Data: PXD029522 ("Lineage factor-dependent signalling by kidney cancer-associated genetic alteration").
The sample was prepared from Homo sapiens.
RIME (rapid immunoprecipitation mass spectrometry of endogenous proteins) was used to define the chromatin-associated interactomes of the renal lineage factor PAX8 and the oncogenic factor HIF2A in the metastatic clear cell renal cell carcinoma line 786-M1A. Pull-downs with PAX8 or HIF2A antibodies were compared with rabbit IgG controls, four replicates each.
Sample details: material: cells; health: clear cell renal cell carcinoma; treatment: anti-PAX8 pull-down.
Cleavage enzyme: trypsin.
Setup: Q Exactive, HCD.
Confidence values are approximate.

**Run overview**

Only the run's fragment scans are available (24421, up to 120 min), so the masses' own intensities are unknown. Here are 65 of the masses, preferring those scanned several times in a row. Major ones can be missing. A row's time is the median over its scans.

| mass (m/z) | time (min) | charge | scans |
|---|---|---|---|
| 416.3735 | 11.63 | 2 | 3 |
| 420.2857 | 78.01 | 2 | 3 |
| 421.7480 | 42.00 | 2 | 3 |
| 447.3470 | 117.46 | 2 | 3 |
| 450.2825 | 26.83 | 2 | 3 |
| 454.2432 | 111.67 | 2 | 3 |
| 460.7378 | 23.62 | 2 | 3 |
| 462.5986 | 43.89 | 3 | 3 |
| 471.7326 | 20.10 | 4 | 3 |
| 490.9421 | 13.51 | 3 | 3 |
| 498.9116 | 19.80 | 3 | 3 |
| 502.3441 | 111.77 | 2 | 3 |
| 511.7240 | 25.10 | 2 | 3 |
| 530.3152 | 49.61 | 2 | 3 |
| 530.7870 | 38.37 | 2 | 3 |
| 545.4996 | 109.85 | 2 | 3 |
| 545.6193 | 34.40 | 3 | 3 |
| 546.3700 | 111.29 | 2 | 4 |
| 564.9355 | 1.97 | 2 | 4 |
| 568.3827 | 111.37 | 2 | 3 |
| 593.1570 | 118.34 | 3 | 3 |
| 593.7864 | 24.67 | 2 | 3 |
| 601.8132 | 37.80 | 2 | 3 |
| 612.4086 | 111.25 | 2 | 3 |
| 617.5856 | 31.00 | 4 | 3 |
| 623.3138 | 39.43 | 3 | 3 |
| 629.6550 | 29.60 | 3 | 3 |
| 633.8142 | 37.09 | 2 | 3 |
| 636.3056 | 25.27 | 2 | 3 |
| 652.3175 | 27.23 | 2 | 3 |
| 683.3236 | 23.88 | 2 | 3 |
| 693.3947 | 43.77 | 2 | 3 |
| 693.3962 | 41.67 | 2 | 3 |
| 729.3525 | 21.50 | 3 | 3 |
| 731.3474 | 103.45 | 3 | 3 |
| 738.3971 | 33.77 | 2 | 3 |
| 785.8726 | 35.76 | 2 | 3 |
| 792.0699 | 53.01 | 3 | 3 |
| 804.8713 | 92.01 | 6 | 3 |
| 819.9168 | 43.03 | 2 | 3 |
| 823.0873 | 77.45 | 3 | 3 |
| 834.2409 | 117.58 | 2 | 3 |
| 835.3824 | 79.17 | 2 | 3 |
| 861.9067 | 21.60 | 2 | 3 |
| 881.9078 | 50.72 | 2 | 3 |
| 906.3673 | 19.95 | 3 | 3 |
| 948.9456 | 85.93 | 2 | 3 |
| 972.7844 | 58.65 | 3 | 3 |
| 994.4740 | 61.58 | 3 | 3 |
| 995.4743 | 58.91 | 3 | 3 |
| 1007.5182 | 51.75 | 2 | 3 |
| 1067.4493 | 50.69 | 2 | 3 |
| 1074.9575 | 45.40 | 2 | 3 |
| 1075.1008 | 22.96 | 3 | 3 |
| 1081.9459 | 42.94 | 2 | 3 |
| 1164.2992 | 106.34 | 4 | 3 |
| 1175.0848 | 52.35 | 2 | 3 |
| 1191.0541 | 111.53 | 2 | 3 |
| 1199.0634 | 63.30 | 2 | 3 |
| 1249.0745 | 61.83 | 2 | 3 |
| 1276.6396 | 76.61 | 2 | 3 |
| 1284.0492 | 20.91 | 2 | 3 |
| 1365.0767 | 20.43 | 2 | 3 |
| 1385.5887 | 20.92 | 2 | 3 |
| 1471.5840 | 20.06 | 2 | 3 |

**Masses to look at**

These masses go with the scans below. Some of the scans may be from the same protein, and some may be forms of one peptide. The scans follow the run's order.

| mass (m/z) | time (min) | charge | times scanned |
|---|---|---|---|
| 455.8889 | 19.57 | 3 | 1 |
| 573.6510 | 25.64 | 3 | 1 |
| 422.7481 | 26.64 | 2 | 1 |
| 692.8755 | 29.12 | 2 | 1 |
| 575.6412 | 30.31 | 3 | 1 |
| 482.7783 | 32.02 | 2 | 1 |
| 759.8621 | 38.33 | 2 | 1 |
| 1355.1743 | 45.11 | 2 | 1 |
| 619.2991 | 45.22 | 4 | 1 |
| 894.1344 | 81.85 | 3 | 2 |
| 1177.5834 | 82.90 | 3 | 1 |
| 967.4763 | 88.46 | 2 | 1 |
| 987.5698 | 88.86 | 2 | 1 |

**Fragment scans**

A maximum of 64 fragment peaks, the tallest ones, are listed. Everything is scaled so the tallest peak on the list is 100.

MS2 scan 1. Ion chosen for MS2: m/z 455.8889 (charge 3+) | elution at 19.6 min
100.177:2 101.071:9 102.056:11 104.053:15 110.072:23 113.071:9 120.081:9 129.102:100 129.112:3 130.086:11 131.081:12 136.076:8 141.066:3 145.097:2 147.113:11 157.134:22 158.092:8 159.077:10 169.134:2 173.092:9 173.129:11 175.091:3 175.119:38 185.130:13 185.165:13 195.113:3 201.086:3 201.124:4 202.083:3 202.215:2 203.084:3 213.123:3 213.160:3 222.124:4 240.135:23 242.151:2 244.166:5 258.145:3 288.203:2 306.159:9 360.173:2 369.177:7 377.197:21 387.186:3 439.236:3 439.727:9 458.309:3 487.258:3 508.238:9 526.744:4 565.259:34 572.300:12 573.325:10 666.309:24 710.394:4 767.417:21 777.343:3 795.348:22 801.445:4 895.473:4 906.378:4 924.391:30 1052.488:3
Call: LAEKEETGMAMR - near certain
Peak identities: 102.056: immonium E | 104.053: immonium M | 129.112: immonium R | 157.134: a2 | 158.092: y1-NH3 | 175.119: y1 | 185.130: b2 | 213.123: b4-NH3^2+ | 306.159: y2 | 360.173: y3-NH3 | 369.177: int EKE-H2O | 377.197: y3 | 387.186: int EKE | 508.238: y4 | 526.744: y9^2+ | 565.259: y5 | 666.309: y6 | 777.343: y7-H2O | 795.348: y7 | 906.378: y8-H2O | 924.391: y8 | 1052.488: y9

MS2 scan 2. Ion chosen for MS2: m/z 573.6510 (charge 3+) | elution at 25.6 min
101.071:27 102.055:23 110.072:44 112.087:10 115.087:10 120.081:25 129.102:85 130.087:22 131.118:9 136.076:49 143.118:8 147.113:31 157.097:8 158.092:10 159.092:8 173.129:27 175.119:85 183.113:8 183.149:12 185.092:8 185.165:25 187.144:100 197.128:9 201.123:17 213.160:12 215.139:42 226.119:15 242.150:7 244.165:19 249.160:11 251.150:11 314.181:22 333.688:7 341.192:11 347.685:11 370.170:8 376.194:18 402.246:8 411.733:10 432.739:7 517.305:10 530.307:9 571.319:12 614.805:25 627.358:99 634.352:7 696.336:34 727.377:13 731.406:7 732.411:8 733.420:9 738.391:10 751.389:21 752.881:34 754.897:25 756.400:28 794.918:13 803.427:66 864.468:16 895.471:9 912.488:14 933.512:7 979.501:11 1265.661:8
Call: LPSRPGAQGVEPQNLR - near certain
Peak identities: 101.071: immonium Q | 102.055: immonium E | 112.087: immonium R-NH3 | 158.092: y1-NH3 | 175.119: y1 | 183.149: a2 | 226.119: int PGA | 314.181: y5^2+ | 341.192: int PSR | 402.246: y3 | 432.739: b9^2+ | 530.307: y4 | 627.358: y5 | 738.391: y6-H2O | 754.897: y14^2+ | 756.400: y6 | 794.918: y15-NH3^2+ | 803.427: y15^2+ | 864.468: b9 | 895.471: y8-NH3 | 912.488: y8 | 1265.661: y12

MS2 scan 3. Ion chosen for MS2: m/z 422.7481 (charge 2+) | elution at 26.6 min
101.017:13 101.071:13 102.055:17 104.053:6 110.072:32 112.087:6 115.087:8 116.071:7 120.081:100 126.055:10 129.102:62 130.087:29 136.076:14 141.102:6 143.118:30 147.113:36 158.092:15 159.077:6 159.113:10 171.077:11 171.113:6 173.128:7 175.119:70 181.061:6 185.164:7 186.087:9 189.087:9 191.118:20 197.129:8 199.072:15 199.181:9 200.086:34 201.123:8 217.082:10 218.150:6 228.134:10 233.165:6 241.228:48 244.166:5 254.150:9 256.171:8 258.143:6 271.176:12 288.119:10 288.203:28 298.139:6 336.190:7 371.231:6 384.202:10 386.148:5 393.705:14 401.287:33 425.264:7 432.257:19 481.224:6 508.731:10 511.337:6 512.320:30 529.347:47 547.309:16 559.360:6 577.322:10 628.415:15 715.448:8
Call: ESVQILR - near certain
Peak identities: 101.071: immonium Q | 102.055: a1 | 112.087: immonium R-NH3 | 158.092: y1-NH3 | 175.119: y1 | 189.087: a2 | 199.072: b2-H2O | 217.082: b2 | 271.176: y2-NH3 | 288.203: y2 | 298.139: b3-H2O | 401.287: y3 | 511.337: y4-H2O | 512.320: y4-NH3 | 529.347: y4 | 628.415: y5 | 715.448: y6

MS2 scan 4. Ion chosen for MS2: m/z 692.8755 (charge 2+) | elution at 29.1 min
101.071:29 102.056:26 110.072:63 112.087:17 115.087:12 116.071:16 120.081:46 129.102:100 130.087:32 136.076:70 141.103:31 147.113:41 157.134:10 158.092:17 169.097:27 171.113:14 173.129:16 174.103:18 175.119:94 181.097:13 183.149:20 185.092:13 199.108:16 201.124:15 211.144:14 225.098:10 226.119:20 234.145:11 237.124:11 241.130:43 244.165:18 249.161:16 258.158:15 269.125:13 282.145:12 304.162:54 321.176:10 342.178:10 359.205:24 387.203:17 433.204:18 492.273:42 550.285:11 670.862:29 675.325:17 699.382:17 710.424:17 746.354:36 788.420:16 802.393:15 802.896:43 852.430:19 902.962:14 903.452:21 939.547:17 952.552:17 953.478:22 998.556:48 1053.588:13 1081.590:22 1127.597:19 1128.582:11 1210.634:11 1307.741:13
Call: TREPLILEEER - near certain
Peak identities: 102.056: immonium E | 112.087: immonium R-NH3 | 158.092: y1-NH3 | 175.119: y1 | 241.130: b2-NH3 | 258.158: b2 | 304.162: y2 | 359.205: a3 | 387.203: b3 | 433.204: y3 | 675.325: y5 | 710.424: b6 | 788.420: y6 | 952.552: b8 | 998.556: y8 | 1081.590: b9 | 1127.597: y9 | 1210.634: b10

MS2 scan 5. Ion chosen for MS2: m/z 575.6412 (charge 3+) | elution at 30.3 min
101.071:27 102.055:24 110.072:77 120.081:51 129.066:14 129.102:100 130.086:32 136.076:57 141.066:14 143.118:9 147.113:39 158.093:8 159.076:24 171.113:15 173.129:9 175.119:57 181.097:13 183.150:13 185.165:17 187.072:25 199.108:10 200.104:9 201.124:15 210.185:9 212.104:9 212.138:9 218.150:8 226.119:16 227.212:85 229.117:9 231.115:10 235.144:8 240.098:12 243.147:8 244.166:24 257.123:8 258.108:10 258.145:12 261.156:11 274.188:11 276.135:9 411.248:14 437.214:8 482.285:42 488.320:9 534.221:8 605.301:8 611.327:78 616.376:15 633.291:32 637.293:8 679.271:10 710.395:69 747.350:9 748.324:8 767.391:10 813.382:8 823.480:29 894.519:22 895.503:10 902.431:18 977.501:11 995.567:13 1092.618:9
Call: M(ox)KEEVPTALVEAHVR - near certain
Peak identities: 102.055: immonium E | 110.072: immonium H | 158.093: y1-NH3 | 175.119: y1 | 212.138: b2-CH4SO | 274.188: y2 | 276.135: b2 | 411.248: y3 | 437.214: int VEAH | 482.285: y4 | 534.221: b4 | 605.301: a5 | 611.327: y5 | 633.291: b5 | 710.395: y6 | 767.391: b14-NH3^2+ | 813.382: b7-H2O | 823.480: y7 | 894.519: y8 | 902.431: b8 | 995.567: y9 | 1092.618: y10

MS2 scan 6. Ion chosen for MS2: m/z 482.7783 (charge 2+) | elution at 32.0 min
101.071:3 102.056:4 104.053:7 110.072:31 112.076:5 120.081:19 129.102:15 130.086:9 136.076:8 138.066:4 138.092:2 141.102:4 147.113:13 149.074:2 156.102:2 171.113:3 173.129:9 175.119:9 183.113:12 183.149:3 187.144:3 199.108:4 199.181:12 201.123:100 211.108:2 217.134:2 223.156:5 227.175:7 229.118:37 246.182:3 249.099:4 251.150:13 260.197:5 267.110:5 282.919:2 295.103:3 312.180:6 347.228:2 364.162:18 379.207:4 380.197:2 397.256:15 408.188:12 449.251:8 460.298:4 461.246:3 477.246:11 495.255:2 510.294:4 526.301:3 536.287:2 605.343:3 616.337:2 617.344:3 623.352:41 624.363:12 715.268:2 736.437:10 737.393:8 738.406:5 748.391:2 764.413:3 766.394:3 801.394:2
Call: DLLPEHLK - near certain
Peak identities: 102.056: immonium E | 110.072: immonium H | 129.102: y1-H2O | 130.086: y1-NH3 | 147.113: y1 | 199.181: int LL-CO | 201.123: a2 | 211.108: b2-H2O | 223.156: int HL-CO | 227.175: int LL | 229.118: b2 | 249.099: int EH-H2O | 251.150: int HL | 260.197: y2 | 267.110: int EH | 312.180: y5^2+ | 364.162: int PEH | 397.256: y3 | 477.246: int LPEH | 526.301: y4 | 605.343: y5-H2O | 623.352: y5 | 736.437: y6

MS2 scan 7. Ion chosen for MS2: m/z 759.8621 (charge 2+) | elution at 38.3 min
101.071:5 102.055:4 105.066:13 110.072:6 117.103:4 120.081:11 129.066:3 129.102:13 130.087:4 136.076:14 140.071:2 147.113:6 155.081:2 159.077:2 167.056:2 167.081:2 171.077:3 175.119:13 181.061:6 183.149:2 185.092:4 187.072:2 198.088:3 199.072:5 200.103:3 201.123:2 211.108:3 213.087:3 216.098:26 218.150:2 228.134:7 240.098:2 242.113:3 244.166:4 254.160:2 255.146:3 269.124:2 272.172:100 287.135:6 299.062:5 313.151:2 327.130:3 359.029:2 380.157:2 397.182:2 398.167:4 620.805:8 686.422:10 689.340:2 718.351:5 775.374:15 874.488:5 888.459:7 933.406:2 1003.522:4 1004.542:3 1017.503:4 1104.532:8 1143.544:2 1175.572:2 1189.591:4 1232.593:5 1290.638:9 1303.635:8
Call: SQAGASELGPFSDPR - near certain
Peak identities: 101.071: immonium Q | 102.055: immonium E | 120.081: immonium F | 129.066: int AG | 155.081: int GP | 159.077: int AS | 175.119: y1 | 185.092: int DP-CO | 198.088: b2-H2O | 199.072: b2-NH3 | 200.103: int QA | 213.087: int DP | 216.098: b2 | 254.160: y2-H2O | 255.146: y2-NH3 | 269.124: b3-H2O | 272.172: y2 | 287.135: b3 | 327.130: b4-NH3 | 397.182: b5-H2O | 398.167: b5-NH3 | 718.351: y6 | 775.374: y7 | 888.459: y8 | 1017.503: y9 | 1104.532: y10 | 1175.572: y11 | 1232.593: y12 | 1303.635: y13

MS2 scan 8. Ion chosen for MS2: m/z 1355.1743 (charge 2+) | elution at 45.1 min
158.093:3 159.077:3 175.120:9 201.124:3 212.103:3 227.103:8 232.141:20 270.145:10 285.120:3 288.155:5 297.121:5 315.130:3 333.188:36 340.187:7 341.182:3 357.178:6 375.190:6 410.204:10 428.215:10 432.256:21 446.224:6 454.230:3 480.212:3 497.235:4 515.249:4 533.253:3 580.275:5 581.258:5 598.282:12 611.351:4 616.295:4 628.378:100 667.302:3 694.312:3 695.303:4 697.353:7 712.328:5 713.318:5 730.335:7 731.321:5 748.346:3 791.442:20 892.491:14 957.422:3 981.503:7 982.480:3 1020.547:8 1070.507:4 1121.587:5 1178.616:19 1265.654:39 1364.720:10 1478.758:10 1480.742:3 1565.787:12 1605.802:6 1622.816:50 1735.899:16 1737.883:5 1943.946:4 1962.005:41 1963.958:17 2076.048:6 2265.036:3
Call: SSLSASTNPELGSNVSGTQTYPVVTGR - near certain
Peak identities: 158.093: y1-NH3 | 159.077: int SA | 175.120: y1 | 201.124: int SL | 212.103: int NP | 227.103: int PE | 232.141: y2 | 270.145: b3-H2O | 288.155: b3 | 333.188: y3 | 340.187: int PEL | 357.178: b4-H2O | 375.190: b4 | 428.215: b5-H2O | 432.256: y4 | 446.224: b5 | 454.230: int NPEL | 515.249: b6-H2O | 533.253: b6 | 598.282: int PELGSN | 611.351: y6-NH3 | 616.295: b7-H2O | 628.378: y6 | 730.335: b8-H2O | 731.321: b8-NH3 | 748.346: b8 | 791.442: y7 | 892.491: y8 | 957.422: b10-NH3 | 981.503: y19^2+ | 1020.547: y9 | 1070.507: b11-NH3 | 1121.587: y10 | 1178.616: y11 | 1265.654: y12 | 1364.720: y13 | 1478.758: y14 | 1565.787: y15 | 1605.802: y16-NH3 | 1622.816: y16 | 1735.899: y17 | 1962.005: y19 | 2076.048: y20

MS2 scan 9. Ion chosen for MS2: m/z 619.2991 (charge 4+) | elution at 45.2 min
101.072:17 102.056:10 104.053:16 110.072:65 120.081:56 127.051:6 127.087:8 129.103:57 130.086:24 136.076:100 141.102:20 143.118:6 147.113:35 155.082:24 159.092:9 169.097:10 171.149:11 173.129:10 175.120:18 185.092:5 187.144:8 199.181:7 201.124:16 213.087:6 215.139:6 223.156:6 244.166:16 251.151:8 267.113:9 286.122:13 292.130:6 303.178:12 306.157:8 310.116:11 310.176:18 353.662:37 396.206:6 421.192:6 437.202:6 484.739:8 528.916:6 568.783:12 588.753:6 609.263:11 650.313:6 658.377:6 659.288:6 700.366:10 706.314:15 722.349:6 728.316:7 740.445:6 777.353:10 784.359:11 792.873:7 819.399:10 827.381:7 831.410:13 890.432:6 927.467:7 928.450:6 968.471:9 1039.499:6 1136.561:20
Call: APGLEHGDLPGMYPAHMYQVYK - near certain
Peak identities: 101.072: immonium Q | 102.056: immonium E | 104.053: immonium M | 110.072: immonium H | 127.087: int PG-CO | 129.103: y1-H2O | 130.086: y1-NH3 | 136.076: immonium Y | 141.102: a2 | 147.113: y1 | 155.082: int PG | 169.097: b2 | 286.122: int PGM | 292.130: int YQ | 306.157: int PAH | 310.116: int HGD | 310.176: y2 | 484.739: y7^2+ | 528.916: y13^3+ | 568.783: y9^2+ | 650.313: y10^2+ | 700.366: y5 | 728.316: int PAHMYQ | 777.353: b8 | 784.359: y13-NH3^2+ | 792.873: y13^2+ | 831.410: y6 | 890.432: b9 | 968.471: y7 | 1039.499: y8 | 1136.561: y9

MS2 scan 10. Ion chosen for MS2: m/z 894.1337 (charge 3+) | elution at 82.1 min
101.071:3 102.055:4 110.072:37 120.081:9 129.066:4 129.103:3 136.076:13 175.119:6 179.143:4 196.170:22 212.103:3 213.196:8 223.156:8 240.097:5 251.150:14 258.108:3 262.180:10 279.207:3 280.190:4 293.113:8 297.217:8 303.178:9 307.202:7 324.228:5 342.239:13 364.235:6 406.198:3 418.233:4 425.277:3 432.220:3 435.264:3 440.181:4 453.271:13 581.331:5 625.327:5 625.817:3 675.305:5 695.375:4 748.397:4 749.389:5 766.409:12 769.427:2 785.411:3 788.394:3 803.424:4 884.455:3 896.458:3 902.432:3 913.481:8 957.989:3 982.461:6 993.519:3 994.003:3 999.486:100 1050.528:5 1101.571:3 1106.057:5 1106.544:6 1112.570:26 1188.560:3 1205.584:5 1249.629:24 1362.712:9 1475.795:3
Call: TLQGHSVIRSATNTTLPHMLMSQR selected as M+1 - toss-up
Peak identities: 101.071: immonium Q | 110.072: immonium H | 175.119: y1 | 303.178: y2 | 902.432: y7 | 982.461: y8-NH3 | 999.486: y8 | 1112.570: y9

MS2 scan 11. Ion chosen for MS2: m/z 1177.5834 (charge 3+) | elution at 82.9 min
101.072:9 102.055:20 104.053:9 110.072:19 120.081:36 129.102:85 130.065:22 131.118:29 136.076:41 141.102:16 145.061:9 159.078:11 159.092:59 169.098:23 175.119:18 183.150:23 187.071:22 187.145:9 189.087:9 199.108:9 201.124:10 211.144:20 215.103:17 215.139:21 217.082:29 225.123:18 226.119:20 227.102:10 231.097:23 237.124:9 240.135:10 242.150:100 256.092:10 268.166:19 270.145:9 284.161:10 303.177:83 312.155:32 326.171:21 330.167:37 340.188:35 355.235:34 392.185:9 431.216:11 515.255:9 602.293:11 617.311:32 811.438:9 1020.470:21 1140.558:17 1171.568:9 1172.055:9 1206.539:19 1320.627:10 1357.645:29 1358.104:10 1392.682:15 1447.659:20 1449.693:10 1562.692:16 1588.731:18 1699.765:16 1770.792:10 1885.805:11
Call: LQLYDLASGN(deam)LLETIDAHDGALWSMSLSPDQR - likely; else LQLYDLASGNLLETIDAHDGALWSMSLSPDQR selected as M+1 - long shot
Peak identities for the first candidate: 101.072: immonium Q | 102.055: immonium E | 104.053: immonium M | 110.072: immonium H | 136.076: immonium Y | 159.092: immonium W | 175.119: y1 | 225.123: b2-NH3 | 242.150: b2 | 303.177: y2 | 312.155: int TID-H2O | 330.167: int TID | 355.235: b3 | 515.255: y4 | 602.293: y5 | 1020.470: y9 | 1171.568: y21^2+ | 1206.539: y10 | 1357.645: y25^2+ | 1449.693: y27^2+ | 1588.731: y29^2+ | 1699.765: y15 | 1770.792: y16

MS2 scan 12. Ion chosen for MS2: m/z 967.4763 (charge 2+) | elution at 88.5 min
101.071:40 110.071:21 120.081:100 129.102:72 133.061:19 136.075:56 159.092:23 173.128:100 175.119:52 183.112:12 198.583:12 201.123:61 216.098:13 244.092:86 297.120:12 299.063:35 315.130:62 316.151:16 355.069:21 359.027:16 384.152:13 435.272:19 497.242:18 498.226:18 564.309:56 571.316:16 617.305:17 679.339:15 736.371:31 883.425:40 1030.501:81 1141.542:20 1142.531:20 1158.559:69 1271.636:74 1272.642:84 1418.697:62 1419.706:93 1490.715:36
Call: SIDQAFLQFFGDEFLR selected as M+1 - likely; else SIDQ(deam)AFLQFFGDEFLR - long shot
Peak identities for the first candidate: 101.071: immonium Q | 120.081: immonium F | 173.128: a2 | 175.119: y1 | 183.112: b2-H2O | 201.123: b2 | 216.098: int DQ-CO | 244.092: int DQ | 315.130: int DQA | 316.151: b3 | 435.272: y3 | 497.242: b5-H2O | 498.226: b5-NH3 | 564.309: y4 | 679.339: y5 | 736.371: y6 | 883.425: y7 | 1030.501: y8 | 1141.542: y9-NH3 | 1158.559: y9 | 1271.636: y10 | 1272.642: y10 isotope | 1418.697: y11 | 1419.706: y11 isotope

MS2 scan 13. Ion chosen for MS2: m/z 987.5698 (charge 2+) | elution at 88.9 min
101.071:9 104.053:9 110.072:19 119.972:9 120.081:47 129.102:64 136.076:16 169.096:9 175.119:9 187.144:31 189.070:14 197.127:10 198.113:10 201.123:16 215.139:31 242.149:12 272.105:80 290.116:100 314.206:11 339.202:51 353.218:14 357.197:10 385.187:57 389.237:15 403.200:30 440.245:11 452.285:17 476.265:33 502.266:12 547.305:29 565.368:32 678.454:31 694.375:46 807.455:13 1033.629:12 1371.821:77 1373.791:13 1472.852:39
Call: GMTLVTPLQLLLFASK(glut)K - very likely
Peak identities: 101.071: immonium Q | 104.053: immonium M | 120.081: immonium F | 129.102: y1-H2O | 187.144: int TL-CO | 189.070: b2 | 197.127: int TL-H2O | 201.123: int VT | 215.139: int TL | 242.149: int LQ | 272.105: b3-H2O | 290.116: b3 | 314.206: int TLV | 339.202: int PLQ | 385.187: b4-H2O | 389.237: y2 | 403.200: b4 | 440.245: int TPLQ | 452.285: int PLQL | 476.265: y3 | 502.266: b5 | 547.305: y4 | 565.368: int PLQLL | 678.454: int PLQLLL | 694.375: y5 | 807.455: y6 | 1033.629: y8 | 1371.821: y11 | 1472.852: y12

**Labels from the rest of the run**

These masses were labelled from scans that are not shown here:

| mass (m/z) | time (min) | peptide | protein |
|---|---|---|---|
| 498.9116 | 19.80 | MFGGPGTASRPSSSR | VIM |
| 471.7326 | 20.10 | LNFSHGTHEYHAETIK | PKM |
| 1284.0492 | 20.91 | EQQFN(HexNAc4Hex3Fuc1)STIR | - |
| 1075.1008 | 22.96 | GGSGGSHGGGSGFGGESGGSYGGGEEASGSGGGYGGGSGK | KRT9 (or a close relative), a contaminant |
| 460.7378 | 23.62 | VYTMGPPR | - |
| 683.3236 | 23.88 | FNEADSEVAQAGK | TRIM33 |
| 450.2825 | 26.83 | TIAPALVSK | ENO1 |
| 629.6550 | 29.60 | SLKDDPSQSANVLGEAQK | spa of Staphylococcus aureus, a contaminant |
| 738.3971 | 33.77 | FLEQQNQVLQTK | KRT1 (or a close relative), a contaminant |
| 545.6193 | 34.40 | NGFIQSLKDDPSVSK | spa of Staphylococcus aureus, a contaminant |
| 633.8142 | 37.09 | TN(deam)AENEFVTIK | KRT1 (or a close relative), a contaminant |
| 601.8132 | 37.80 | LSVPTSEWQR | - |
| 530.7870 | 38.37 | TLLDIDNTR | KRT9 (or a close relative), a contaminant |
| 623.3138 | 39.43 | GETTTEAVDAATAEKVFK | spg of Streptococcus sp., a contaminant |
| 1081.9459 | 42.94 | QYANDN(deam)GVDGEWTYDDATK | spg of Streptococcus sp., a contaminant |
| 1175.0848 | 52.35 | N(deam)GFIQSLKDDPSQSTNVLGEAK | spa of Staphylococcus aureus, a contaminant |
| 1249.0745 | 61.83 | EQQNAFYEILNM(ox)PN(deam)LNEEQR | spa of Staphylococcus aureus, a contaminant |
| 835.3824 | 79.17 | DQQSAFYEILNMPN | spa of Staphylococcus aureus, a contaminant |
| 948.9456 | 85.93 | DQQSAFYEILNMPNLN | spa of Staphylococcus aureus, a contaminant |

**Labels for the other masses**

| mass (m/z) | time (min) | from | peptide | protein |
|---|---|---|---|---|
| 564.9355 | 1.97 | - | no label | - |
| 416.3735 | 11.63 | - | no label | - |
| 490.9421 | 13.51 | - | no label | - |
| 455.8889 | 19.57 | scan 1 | LAEKEETGMAMR | TGM2 |
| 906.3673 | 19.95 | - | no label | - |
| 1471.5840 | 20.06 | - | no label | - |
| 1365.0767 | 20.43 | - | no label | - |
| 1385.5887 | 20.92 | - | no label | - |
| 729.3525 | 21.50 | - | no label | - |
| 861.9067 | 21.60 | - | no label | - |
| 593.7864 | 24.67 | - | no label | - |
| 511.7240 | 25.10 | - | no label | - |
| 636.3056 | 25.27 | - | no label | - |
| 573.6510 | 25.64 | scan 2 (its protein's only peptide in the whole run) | LPSRPGAQGVEPQNLR | GATAD2B (rests on one peptide) |
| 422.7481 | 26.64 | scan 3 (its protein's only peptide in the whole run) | ESVQILR | TGIF1 (rests on one peptide) |
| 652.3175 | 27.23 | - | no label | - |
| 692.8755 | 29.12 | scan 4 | TREPLILEEER | WDR3 |
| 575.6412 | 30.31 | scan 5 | M(ox)KEEVPTALVEAHVR | SMARCC2 |
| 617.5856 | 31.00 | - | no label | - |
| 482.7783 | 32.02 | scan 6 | DLLPEHLK | BHLHE40 (or a close relative) |
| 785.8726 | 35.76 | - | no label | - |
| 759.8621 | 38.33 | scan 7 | SQAGASELGPFSDPR | RUNX2 |
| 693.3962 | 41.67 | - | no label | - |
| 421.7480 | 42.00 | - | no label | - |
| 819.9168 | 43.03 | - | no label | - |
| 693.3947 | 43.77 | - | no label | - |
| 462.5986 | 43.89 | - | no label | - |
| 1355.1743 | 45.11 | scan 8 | SSLSASTNPELGSNVSGTQTYPVVTGR | PAX2 |
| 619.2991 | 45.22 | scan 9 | APGLEHGDLPGMYPAHMYQVYK | BHLHE40 |
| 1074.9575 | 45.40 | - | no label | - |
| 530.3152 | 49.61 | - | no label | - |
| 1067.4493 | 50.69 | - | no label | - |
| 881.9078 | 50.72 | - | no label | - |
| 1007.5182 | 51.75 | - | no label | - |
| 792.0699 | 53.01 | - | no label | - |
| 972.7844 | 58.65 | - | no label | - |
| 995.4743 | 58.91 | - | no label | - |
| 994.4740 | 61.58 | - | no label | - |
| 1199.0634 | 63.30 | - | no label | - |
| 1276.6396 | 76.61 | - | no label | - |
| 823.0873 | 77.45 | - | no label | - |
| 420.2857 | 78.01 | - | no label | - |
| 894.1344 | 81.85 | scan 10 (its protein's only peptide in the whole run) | TLQGHSVIRSATNTTLPHMLMSQR selected as M+1 (uncertain) | GATAD2B, if the peptide is right (rests on one peptide) |
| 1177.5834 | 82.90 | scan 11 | LQLYDLASGN(deam)LLETIDAHDGALWSMSLSPDQR (uncertain) | WDR3, if the peptide is right |
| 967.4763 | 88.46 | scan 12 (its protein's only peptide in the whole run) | SIDQAFLQFFGDEFLR selected as M+1 (uncertain) | SCAI, if the peptide is right (rests on one peptide) |
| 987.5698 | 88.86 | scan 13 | GMTLVTPLQLLLFASK(glut)K | DHX9 |
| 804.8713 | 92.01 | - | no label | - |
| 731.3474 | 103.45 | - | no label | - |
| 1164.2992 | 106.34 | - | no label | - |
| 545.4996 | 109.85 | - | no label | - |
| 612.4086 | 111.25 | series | probably an ethoxylated polymer, one of a series with steps of C2H4O | - |
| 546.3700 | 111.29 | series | probably an ethoxylated polymer, one of a series with steps of C2H4O | - |
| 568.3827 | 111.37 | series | probably an ethoxylated polymer, one of a series with steps of C2H4O | - |
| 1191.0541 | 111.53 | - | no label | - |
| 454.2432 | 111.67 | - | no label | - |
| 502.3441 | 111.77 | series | probably an ethoxylated polymer, one of a series with steps of C2H4O | - |
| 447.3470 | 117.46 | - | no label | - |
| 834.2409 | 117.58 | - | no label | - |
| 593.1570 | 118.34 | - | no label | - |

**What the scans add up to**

- Scans 6 and 9: 2 peptides of Class E basic helix-loop-helix protein 40 (BHLHE40, O14503). These scans cover residues 17-38 and 77-84 of its 412 residues. 1 of the peptides could also come from a close relative.